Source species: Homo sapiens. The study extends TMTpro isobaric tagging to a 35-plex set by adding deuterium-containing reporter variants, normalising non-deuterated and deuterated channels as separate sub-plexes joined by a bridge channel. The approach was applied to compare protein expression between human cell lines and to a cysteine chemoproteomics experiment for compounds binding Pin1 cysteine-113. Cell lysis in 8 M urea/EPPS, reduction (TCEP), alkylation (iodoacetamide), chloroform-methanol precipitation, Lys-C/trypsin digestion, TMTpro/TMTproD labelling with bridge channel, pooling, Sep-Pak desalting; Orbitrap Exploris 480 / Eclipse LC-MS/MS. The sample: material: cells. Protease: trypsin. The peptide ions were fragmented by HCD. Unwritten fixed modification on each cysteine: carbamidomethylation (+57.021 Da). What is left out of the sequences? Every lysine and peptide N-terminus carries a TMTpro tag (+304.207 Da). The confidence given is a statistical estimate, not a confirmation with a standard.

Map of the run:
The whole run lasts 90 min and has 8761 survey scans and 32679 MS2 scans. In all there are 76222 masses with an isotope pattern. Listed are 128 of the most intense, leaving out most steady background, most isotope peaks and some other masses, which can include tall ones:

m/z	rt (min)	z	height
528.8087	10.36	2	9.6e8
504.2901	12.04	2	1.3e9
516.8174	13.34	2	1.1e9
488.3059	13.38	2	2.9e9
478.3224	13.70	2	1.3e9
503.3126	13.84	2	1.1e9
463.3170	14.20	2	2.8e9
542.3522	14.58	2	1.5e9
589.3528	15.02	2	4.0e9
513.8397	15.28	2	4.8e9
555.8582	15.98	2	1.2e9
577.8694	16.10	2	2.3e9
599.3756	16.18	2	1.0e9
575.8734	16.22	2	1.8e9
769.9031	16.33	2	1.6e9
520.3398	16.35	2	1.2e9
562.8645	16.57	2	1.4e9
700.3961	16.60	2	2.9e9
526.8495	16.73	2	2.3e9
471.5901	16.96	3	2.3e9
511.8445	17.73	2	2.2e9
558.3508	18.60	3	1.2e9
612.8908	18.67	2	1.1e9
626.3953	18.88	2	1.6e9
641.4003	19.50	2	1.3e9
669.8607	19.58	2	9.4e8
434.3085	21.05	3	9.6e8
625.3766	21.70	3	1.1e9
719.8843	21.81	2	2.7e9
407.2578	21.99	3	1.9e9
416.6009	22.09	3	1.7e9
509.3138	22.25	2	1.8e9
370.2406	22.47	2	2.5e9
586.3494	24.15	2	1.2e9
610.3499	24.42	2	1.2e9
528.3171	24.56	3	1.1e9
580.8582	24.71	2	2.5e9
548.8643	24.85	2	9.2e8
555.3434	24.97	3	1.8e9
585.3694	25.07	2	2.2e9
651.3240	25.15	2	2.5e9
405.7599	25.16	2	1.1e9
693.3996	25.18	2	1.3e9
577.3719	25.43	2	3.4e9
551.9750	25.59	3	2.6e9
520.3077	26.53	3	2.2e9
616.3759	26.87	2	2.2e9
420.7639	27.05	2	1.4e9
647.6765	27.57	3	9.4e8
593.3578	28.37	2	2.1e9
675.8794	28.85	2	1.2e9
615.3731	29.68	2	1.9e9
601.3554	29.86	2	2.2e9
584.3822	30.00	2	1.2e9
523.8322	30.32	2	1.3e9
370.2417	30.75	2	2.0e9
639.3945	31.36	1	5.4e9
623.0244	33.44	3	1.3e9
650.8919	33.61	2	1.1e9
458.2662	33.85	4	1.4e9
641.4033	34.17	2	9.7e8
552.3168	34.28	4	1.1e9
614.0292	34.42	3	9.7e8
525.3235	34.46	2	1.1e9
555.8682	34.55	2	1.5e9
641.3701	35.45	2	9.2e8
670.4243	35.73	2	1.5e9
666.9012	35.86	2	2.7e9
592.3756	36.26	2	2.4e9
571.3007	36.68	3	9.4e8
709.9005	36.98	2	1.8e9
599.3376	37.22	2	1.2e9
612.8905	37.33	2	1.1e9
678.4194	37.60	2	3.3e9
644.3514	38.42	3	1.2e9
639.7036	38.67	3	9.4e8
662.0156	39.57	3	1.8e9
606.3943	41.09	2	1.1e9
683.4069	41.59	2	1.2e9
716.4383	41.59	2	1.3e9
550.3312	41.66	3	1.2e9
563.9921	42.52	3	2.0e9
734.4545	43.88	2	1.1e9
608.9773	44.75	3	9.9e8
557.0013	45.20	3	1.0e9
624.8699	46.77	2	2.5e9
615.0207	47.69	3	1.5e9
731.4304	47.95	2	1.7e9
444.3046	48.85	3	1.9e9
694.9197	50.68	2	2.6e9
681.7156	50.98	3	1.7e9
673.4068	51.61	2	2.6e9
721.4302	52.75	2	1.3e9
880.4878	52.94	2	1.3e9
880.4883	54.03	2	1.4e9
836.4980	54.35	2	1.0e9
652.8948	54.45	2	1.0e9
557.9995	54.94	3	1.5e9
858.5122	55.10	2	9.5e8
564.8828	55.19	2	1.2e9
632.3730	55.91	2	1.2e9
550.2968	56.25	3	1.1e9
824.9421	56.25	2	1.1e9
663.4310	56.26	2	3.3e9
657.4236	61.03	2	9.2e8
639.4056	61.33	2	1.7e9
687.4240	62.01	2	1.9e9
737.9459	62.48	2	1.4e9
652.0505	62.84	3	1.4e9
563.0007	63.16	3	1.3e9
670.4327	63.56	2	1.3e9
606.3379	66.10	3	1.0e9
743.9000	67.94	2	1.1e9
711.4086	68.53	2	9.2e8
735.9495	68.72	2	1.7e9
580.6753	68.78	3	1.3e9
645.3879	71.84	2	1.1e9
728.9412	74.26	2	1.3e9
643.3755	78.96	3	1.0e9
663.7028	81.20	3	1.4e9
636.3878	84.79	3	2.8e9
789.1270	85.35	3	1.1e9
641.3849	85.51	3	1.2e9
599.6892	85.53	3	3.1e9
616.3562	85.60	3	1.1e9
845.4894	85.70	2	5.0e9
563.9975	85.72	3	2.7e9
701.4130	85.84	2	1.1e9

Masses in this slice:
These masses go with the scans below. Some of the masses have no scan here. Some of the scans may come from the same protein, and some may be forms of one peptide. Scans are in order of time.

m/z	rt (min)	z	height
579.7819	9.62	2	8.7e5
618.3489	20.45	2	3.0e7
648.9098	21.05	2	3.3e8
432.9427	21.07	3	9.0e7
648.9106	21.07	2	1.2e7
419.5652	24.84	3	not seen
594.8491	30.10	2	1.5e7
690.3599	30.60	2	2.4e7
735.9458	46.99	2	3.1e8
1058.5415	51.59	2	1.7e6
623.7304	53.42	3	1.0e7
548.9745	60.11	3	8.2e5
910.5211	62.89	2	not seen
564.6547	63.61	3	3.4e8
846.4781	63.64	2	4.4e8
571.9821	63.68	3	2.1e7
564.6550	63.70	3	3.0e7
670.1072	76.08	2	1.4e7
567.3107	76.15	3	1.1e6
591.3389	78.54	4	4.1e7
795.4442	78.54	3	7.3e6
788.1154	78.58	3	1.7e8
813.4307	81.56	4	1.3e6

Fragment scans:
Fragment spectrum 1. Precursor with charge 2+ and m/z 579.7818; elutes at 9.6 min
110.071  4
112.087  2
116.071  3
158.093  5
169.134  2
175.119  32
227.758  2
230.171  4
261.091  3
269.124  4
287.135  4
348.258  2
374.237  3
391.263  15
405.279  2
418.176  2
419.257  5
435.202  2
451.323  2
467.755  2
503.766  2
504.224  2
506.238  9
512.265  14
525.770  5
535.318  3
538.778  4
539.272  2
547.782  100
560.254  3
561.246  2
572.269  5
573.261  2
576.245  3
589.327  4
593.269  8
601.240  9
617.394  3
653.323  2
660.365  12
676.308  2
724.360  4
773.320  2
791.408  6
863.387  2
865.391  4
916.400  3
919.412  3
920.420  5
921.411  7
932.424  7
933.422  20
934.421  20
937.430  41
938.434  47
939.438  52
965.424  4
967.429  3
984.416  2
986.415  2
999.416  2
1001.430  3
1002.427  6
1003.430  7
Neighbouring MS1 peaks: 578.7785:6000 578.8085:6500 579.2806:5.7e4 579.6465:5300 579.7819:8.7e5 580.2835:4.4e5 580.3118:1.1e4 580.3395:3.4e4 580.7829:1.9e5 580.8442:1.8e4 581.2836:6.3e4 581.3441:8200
Fragment annotation:
mz,ion
112.087,imm(R-17)
158.093,y1-17
175.119,y1
287.135,y2-17
391.263,a1
418.176,y3-17
419.257,b1
435.202,y3
506.238,y4
547.782,precursor-64^2+
576.245,y5-17
589.327,b3-64
593.269,y5
653.323,b3
660.365,b4-64
676.308,y6-64
724.360,b4
Matches: {"NM[Oxidation]SAMER": "99%"}

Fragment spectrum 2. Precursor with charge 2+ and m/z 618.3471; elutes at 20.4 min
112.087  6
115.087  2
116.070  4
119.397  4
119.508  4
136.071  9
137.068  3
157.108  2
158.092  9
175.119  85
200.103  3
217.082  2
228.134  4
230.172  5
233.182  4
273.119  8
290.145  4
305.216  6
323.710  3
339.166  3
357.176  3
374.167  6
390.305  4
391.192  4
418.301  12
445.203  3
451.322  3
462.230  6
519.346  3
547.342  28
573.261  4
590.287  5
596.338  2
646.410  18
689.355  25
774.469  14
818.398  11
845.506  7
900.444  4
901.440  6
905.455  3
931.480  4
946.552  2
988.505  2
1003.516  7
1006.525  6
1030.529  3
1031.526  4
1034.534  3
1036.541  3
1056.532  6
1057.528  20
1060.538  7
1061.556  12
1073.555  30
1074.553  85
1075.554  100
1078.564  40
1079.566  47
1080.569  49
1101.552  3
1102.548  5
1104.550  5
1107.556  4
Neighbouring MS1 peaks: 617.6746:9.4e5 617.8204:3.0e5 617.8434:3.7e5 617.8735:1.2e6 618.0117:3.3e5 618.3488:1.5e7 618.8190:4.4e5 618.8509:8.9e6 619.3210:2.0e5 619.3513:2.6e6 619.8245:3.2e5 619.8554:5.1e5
Fragment annotation:
mz,ion
112.087,imm(R-17)
157.108,y1-18
158.092,y1-17
175.119,y1
273.119,y2-17
290.145,y2
305.216,tag ion
339.166,internal-EVQ-18
357.176,internal-EVQ
374.167,y3-17
390.305,a1
391.192,y3
418.301,b1
445.203,y4-17
462.230,y4
519.346,a2
547.342,b2
573.261,y5-17
590.287,y5
646.410,b3
689.355,y6
774.469,b4
818.398,y7
845.506,b5
946.552,b6
Matches: {"LEVQATDR": "99%"}

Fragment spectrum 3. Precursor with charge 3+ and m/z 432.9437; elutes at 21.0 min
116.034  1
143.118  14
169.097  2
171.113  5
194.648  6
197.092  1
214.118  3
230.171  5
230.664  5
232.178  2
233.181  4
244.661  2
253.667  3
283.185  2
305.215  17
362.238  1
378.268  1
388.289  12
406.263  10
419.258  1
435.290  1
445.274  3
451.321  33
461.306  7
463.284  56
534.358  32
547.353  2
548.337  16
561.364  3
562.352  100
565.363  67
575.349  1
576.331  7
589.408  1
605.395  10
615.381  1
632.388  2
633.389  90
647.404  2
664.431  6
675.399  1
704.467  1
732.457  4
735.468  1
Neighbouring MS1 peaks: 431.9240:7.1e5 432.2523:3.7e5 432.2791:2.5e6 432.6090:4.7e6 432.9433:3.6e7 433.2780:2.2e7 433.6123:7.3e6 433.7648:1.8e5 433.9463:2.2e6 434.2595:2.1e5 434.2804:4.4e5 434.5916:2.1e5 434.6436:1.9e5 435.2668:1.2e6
Fragment annotation:
mz,ion
143.118,internal-VA-28
171.113,internal-VA
214.118,internal-VN
283.185,y2^2+
305.215,tag ion
378.268,a1
406.263,b1
435.290,a2
445.274,b2-18
451.321,y1
463.284,b2
534.358,a3
547.353,y2-18
548.337,y2-17
562.352,b3
565.363,y2
605.395,a4
615.381,b4-18
633.389,b4
647.404,y3-17
664.431,y3
704.467,a5
732.457,b5
735.468,y4
Matches: {"TGVAVNK": "99%"}

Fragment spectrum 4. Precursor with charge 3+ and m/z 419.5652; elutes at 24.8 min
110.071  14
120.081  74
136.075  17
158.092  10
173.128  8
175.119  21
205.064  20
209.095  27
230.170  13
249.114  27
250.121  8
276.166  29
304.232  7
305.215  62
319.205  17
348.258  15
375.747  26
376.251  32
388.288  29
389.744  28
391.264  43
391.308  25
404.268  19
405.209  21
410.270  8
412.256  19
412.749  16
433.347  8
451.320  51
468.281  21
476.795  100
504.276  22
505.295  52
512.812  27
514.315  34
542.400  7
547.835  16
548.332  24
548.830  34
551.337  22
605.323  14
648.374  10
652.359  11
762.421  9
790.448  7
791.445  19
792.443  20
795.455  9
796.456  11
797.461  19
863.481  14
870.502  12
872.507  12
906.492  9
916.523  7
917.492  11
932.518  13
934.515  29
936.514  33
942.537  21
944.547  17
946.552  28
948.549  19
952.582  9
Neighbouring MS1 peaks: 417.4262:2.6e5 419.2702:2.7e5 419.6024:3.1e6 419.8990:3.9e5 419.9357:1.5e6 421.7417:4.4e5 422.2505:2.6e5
Fragment annotation:
mz,ion
120.081,imm(F)
158.092,y1-17
175.119,y1
276.166,y2
305.215,tag ion
348.258,a1
376.251,b1
405.209,y3
504.276,y4
505.295,b2
605.323,y5
652.359,b3
Matches: {"AEFTVETR": "99%"}

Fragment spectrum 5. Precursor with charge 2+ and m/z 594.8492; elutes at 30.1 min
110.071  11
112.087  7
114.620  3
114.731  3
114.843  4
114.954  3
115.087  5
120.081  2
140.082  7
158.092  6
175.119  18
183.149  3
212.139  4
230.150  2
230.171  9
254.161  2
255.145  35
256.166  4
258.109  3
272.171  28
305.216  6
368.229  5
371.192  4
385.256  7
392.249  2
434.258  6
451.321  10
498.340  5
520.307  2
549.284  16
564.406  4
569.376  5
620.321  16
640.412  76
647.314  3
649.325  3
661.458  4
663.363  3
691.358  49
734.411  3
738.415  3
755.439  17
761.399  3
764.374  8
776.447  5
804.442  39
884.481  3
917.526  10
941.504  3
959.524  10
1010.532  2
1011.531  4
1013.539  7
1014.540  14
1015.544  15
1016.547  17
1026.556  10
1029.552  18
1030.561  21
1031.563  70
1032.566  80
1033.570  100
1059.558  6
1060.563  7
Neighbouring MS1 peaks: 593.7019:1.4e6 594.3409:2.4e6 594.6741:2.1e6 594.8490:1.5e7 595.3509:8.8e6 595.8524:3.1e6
Fragment annotation:
mz,ion
112.087,imm(R-17)
158.092,y1-17
175.119,y1
254.161,y2-18
255.145,y2-17
256.166,internal-AAL
258.109,internal-DAA
272.171,y2
305.216,tag ion
368.229,y3-17
371.192,internal-DAAL
385.256,y3
434.258,b1
498.340,y4
549.284,b2
569.376,y5
620.321,b3
640.412,y6
663.363,a4
691.358,b4
738.415,y7-17
755.439,y7
776.447,a5
804.442,b5
917.526,b6
Matches: {"EDAALLPR": "99%"}

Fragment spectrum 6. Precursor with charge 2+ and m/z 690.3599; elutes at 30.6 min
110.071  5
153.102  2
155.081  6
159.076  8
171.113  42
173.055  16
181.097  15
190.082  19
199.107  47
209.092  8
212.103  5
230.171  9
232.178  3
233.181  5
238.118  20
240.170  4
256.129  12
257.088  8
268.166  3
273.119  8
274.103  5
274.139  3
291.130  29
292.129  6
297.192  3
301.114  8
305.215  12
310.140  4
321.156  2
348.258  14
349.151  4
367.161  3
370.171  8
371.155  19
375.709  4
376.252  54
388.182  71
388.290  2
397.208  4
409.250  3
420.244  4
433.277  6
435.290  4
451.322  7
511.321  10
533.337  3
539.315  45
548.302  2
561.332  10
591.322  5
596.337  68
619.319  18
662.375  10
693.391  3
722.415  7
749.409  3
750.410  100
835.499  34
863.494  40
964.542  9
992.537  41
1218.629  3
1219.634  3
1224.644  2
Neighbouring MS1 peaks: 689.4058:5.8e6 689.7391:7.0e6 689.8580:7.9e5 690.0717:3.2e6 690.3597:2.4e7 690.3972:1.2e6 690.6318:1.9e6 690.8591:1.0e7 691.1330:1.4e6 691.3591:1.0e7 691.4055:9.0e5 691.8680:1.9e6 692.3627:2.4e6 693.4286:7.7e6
Fragment annotation:
mz,ion
155.081,internal-GP
159.076,internal-TG
171.113,internal-GI
173.055,y2-17
181.097,internal-PT-18
190.082,y2
199.107,internal-PT
212.103,internal-GPG
238.118,internal-PTG-18
256.129,internal-PTG
268.166,internal-PGI
273.119,y3-18
274.103,y3-17
291.130,y3
305.215,tag ion
348.258,a1
370.171,y4-18
371.155,y4-17
376.252,b1
388.182,y4
397.208,internal-PGIE
511.321,a2
539.315,b2
596.337,b3
693.391,b4
722.415,a5
750.410,b5
835.499,a6
863.494,b6
964.542,a7
992.537,b7
Matches: {"AYGPGIEPTGN": "99%"}

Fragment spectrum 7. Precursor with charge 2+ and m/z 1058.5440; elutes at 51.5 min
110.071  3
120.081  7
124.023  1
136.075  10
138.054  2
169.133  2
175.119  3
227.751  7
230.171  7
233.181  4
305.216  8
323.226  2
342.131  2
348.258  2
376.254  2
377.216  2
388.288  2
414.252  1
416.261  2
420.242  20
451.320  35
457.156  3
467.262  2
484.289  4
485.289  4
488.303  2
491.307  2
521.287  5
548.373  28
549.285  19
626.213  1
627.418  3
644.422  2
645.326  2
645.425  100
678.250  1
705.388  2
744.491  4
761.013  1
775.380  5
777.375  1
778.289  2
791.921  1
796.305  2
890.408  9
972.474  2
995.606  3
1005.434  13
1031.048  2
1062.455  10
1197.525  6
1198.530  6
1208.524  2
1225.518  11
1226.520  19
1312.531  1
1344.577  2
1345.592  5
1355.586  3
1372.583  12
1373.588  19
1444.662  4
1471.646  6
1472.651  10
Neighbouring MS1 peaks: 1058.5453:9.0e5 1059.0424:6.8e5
Fragment annotation:
mz,ion
120.081,imm(F)
136.075,imm(Y)
305.216,tag ion
342.131,internal-PED
420.242,b1
451.320,y1
457.156,internal-PEDD
521.287,a2
548.373,y2
549.285,b2
627.418,y3-18
645.425,y3
744.491,y4
775.380,b4
890.408,b5
1005.434,b6
1062.455,b7
1197.525,a8
1198.530,a8 isotope
1225.518,b8
1372.583,b9
1373.588,b9 isotope
1471.646,b10
1472.651,b10 isotope
Matches: {"DEPEDDGYFVPPK": "99%"}

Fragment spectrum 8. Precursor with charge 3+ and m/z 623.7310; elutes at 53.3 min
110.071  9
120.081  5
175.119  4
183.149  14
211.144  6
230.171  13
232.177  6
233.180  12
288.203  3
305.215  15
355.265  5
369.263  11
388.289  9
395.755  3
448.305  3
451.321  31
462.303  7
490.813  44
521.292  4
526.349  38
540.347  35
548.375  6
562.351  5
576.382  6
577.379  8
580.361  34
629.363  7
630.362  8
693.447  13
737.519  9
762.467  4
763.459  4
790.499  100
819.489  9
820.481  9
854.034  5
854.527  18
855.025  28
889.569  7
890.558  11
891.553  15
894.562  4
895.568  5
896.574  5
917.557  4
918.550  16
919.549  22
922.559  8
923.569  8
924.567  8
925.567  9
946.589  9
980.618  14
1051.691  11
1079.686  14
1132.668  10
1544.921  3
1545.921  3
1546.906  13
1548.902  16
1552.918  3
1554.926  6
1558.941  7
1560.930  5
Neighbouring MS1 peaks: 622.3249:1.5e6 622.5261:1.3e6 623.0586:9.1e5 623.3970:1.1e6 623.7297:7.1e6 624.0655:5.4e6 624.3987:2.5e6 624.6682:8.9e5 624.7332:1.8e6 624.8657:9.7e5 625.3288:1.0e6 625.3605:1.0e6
Fragment annotation:
mz,ion
183.149,internal-PI-28
211.144,internal-PI
305.215,tag ion
369.263,b1^2+
395.755,y4^2+
451.321,y1
462.303,b2^2+
490.813,b3^2+
540.347,b4^2+
562.351,y2-18
580.361,y2
693.447,y3
737.519,b1
790.499,y4
889.569,y5
946.589,y6
980.618,b3
1051.691,a4
1079.686,b4
1132.668,y7
Matches: {"KWGVPIEK": "99%"}

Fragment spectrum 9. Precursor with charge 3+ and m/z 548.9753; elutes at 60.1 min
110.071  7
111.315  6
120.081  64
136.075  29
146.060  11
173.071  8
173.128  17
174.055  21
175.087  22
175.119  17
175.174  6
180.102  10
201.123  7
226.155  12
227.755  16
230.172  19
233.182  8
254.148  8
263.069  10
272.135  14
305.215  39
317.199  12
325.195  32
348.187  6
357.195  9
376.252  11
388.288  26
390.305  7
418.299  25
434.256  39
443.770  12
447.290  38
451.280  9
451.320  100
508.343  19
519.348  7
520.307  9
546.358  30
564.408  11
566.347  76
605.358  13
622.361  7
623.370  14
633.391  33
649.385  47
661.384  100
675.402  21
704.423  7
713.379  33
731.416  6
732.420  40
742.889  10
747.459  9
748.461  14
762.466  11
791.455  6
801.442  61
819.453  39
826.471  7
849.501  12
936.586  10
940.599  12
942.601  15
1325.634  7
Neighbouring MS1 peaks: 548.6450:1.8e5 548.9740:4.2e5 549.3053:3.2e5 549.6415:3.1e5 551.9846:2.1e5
Fragment annotation:
mz,ion
173.128,internal-SL-28
201.123,internal-SL
263.069,internal-M[Oxidation]D
305.215,tag ion
325.195,y3-64^2+
348.187,y3-18^2+
357.195,y3^2+
434.256,b1
451.320,y1
520.307,a2
566.347,y2
633.391,a3
649.385,y3-64
661.384,b3
704.423,a4
713.379,y3
732.420,b4
762.466,y4-64
791.455,a5
801.442,b5-18
819.453,b5
826.471,y4
849.501,y5-64
Matches: {"ENIASLM[Oxidation]DK": "99%"}

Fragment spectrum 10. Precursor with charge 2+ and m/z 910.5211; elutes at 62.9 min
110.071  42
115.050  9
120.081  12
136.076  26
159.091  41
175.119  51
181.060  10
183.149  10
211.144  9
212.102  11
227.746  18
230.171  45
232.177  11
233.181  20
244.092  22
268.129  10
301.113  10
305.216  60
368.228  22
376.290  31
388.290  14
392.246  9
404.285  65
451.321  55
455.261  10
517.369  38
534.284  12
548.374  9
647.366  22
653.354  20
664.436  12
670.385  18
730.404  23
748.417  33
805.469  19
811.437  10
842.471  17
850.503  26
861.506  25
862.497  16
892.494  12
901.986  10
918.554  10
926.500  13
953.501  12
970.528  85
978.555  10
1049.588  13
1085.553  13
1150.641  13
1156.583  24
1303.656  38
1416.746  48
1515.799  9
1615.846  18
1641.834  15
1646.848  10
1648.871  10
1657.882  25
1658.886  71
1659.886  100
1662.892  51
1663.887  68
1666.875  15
Fragment annotation:
mz,ion
120.081,imm(F)
175.119,y1
305.216,tag ion
368.228,y3-17
376.290,a1
404.285,b1
455.261,y4-17
517.369,b2
534.284,y10-18^2+
653.354,y6-17
664.436,b3
670.385,y6
842.471,y8
850.503,b5
901.986,precursor-17^2+
953.501,y9-17
970.528,y9
978.555,b6
1049.588,b7
1085.553,y10
1150.641,b8
1156.583,y11
1303.656,y12
1416.746,y13
1515.799,b12-17
Matches: {"VLFADQATPTSPIR": "99%"}

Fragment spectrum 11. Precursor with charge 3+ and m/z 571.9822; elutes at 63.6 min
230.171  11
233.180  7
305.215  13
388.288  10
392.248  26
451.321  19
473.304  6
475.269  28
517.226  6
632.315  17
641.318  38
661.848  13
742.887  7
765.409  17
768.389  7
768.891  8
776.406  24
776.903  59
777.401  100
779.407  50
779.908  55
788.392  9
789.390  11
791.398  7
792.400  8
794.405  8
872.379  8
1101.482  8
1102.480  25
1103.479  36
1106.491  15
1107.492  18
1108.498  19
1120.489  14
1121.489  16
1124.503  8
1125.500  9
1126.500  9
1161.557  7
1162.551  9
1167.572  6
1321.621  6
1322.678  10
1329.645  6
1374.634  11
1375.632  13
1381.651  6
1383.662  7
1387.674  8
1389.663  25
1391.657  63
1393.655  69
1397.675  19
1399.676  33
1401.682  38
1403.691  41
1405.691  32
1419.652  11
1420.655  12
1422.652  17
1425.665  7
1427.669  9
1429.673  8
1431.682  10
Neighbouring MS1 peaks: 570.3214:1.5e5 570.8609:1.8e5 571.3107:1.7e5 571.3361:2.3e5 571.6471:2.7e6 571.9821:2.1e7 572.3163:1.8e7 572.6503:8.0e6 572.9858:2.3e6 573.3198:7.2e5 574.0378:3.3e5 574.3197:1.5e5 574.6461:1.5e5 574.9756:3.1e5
Fragment annotation: none
Matches: no peptide assigned

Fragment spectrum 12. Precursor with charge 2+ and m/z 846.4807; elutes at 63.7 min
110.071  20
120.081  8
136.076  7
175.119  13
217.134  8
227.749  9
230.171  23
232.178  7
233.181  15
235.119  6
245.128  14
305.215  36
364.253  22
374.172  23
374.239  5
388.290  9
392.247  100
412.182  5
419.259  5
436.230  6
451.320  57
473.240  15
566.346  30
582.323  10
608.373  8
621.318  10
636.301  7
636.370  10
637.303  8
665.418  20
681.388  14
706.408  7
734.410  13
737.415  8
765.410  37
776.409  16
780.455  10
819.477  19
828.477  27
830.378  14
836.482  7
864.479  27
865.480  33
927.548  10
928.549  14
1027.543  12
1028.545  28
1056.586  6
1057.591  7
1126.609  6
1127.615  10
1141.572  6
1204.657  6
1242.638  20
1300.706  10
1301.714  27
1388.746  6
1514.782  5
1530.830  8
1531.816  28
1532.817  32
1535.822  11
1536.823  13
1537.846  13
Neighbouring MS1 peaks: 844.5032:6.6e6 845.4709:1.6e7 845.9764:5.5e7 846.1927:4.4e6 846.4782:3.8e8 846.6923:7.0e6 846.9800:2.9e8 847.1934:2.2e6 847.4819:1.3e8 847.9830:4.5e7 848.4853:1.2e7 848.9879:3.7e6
Fragment annotation:
mz,ion
120.081,imm(F)
136.076,imm(Y)
305.215,tag ion
364.253,a1
374.172,internal-PFE
392.247,b1
451.320,y1
473.240,internal-PFEV
566.346,y2
608.373,a3
636.301,internal-PFEVY
636.370,b3
665.418,y3
737.415,a4
765.410,b4
828.477,y4
836.482,a5
864.479,b5
927.548,y5
1027.543,b6
1056.586,y6
1057.591,y6 isotope
1126.609,b7
1300.706,y8
Matches: {"SPFEVYVDK": "99%"}

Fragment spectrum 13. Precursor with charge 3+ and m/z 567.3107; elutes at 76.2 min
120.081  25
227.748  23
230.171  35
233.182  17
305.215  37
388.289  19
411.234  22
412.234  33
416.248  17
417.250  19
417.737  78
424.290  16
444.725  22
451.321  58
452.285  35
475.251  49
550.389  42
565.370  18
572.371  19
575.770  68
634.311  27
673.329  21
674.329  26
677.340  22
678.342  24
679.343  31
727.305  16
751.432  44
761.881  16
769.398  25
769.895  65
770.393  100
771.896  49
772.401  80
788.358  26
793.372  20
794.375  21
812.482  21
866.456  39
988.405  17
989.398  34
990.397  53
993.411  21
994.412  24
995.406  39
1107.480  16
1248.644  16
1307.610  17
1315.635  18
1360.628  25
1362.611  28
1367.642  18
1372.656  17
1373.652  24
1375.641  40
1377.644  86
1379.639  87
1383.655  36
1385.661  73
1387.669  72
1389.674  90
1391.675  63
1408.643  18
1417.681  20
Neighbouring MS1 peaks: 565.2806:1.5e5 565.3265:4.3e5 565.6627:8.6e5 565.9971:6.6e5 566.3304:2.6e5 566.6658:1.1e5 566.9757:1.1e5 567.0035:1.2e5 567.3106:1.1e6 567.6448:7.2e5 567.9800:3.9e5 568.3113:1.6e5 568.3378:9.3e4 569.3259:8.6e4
Fragment annotation:
mz,ion
120.081,imm(F)
305.215,tag ion
417.737,y4^2+
424.290,a1
451.321,y1
452.285,b1
475.251,y5^2+
550.389,y2
565.370,b2
751.432,b4
866.456,b5
1248.644,y8
Matches: {"FLADDFDVK + a sodium ion in place of a proton (+21.982 Da) (site open)": "90%"}

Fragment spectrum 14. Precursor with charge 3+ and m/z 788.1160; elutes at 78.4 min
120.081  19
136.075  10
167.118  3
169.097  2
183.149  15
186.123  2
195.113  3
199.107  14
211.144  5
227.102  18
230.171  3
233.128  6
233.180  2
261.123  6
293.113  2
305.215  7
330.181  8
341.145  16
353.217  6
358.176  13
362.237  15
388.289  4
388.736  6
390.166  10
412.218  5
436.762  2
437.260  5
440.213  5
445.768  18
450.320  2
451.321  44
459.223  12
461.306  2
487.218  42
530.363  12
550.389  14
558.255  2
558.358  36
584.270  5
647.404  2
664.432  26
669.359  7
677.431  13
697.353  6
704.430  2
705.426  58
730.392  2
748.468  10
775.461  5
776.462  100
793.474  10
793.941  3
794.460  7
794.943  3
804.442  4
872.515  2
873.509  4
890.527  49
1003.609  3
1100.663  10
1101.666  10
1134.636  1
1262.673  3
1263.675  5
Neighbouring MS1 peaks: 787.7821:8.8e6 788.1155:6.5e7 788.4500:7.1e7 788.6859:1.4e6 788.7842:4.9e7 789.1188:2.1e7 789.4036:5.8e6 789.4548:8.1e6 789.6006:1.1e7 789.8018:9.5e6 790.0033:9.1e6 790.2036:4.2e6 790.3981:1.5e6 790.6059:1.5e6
Fragment annotation:
mz,ion
120.081,imm(F)
136.075,imm(Y)
167.118,internal-PP-28
169.097,internal-AP
183.149,internal-PL-28
195.113,internal-PP
199.107,internal-EP-28
211.144,internal-PL
227.102,internal-EP
233.128,internal-PY-28
261.123,internal-PY
293.113,internal-YE
305.215,tag ion
341.145,internal-PEN
358.176,internal-PPY
362.237,b1
390.166,internal-PYE
436.762,y5-18^2+
440.213,internal-PENV
445.768,y5^2+
451.321,y1
487.218,internal-PPYE
530.363,a3
550.389,y2
558.358,b3
584.270,internal-PPYEP
647.404,y3-17
664.432,y3
677.431,a4
697.353,internal-PPYEPL
705.426,b4
748.468,a5
775.461,y4-18
776.462,b5
793.474,y4
793.941,y11^2+
872.515,y5-18
873.509,b6
890.527,y5
1003.609,y6
1100.663,y7
1101.666,y7 isotope
1262.673,b9
1263.675,b9 isotope
Matches: {"GPVFAPPYEPLPENVK": "99%"}

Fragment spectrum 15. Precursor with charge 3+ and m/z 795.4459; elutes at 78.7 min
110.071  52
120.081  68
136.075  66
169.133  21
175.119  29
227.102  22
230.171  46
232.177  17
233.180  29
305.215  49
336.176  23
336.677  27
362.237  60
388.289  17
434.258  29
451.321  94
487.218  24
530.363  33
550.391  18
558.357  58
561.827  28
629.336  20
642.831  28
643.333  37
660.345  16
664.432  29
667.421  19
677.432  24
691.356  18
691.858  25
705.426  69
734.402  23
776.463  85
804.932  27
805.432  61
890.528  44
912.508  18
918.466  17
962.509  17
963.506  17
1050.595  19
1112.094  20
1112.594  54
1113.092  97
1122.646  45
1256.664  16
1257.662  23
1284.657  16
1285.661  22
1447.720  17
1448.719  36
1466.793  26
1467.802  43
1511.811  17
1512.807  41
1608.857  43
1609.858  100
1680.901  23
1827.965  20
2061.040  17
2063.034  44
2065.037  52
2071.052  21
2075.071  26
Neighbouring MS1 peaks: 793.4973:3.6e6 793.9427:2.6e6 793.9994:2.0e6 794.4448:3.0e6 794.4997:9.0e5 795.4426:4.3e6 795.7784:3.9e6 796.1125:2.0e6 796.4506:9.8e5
Relative to scan 14, this peptide measures about 21.99 Da heavier. Recurring here: scan 14's b1, b3, b4, b5, y1, y2, y3 and y5. Moved by the same mass, divided by the ion's charge: scan 14's b9 to 1284.657, y11^2+ to 804.932.
Fragment annotation:
mz,ion
120.081,imm(F)
136.075,imm(Y)
305.215,tag ion
362.237,b1
451.321,y1
530.363,a3
550.391,y2
558.357,b3
664.432,y3
677.432,a4
705.426,b4
776.463,b5
804.932,y11^2+
890.528,y5
1256.664,a9
1257.662,a9 isotope
1284.657,b9
1285.661,b9 isotope
1511.811,y10
1608.857,y11
Matches: {"GPVFAPPYEPLPENVK plus a sodium ion in place of a proton (+21.982 Da), site not determined": "90%"}

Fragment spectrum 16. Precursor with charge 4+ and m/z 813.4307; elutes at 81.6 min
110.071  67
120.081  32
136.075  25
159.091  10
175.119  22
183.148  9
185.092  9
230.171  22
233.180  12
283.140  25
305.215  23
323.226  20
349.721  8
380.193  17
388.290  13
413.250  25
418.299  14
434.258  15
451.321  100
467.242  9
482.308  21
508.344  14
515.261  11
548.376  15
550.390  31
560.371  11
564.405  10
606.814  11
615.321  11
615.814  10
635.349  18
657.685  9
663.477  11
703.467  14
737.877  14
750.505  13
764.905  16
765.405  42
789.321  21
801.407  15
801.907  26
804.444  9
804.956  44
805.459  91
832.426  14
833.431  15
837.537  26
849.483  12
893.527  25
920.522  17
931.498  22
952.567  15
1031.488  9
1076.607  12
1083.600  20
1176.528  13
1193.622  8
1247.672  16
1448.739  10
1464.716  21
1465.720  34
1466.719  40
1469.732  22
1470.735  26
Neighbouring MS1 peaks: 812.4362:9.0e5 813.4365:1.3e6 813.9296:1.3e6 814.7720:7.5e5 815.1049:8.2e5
Fragment annotation:
mz,ion
110.071,imm(H)
120.081,imm(F)
175.119,y1
305.215,tag ion
482.308,y4
615.321,b9^2+
801.407,b12^2+
801.907,b12^2+ isotope
832.426,b5
833.431,b5 isotope
893.527,y8
931.498,b6
1193.622,y11
Matches: {"FGGEHVPNSPFQVTALAGDQPSVQPPLR with an M+1 precursor": "70%", "something else": "30%"}

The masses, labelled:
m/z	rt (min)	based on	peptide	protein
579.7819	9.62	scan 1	NM[Oxidation]SAMER	ARPC1A
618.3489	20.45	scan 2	LEVQATDR	TOP1
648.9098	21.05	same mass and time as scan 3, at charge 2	TGVAVNK	FLNA
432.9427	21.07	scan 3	TGVAVNK	FLNA
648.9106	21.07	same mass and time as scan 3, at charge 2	TGVAVNK	FLNA
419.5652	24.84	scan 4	AEFTVETR	FLNA
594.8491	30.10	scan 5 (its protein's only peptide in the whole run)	EDAALLPR	KLRG2 (rests on one peptide)
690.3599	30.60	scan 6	AYGPGIEPTGN	FLNA
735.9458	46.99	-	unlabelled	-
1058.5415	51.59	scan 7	DEPEDDGYFVPPK	TOP1
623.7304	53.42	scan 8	KWGVPIEK	TOP1
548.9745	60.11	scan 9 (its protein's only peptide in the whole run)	ENIASLM[Oxidation]DK	VRK1 (rests on one peptide)
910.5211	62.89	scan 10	VLFADQATPTSPIR	FLNA
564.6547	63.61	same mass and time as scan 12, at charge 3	SPFEVYVDK	FLNA
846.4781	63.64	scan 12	SPFEVYVDK	FLNA
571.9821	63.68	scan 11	unlabelled	-
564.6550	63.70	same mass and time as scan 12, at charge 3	SPFEVYVDK	FLNA
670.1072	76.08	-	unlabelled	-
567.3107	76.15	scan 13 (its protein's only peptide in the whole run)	FLADDFDVK and a sodium ion in place of a proton (+21.982 Da), position not fixed by the fragments	COG7 (rests on one peptide)
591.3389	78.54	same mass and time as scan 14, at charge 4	GPVFAPPYEPLPENVK	TOP1
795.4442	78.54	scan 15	GPVFAPPYEPLPENVK, carrying a sodium ion in place of a proton (+21.982 Da) at an undetermined site	TOP1
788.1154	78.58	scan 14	GPVFAPPYEPLPENVK	TOP1
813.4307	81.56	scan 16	FGGEHVPNSPFQVTALAGDQPSVQPPLR with an M+1 precursor (uncertain)	FLNA, if the peptide is right

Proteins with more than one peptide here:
- Scans 2, 7, 8, 14 and 15: 4 peptides of DNA topoisomerase 1 (TOP1, P11387). These scans cover residues 118-130, 224-239, 701-708 and 735-742 of its 765 residues.
- Scans 3, 4, 6, 10 and 12: 5 peptides of Filamin-A (FLNA, P21333). These scans cover residues 286-296, 302-309, 368-376, 685-691 and 850-863 of its 2647 residues. Scan 16 may belong here too.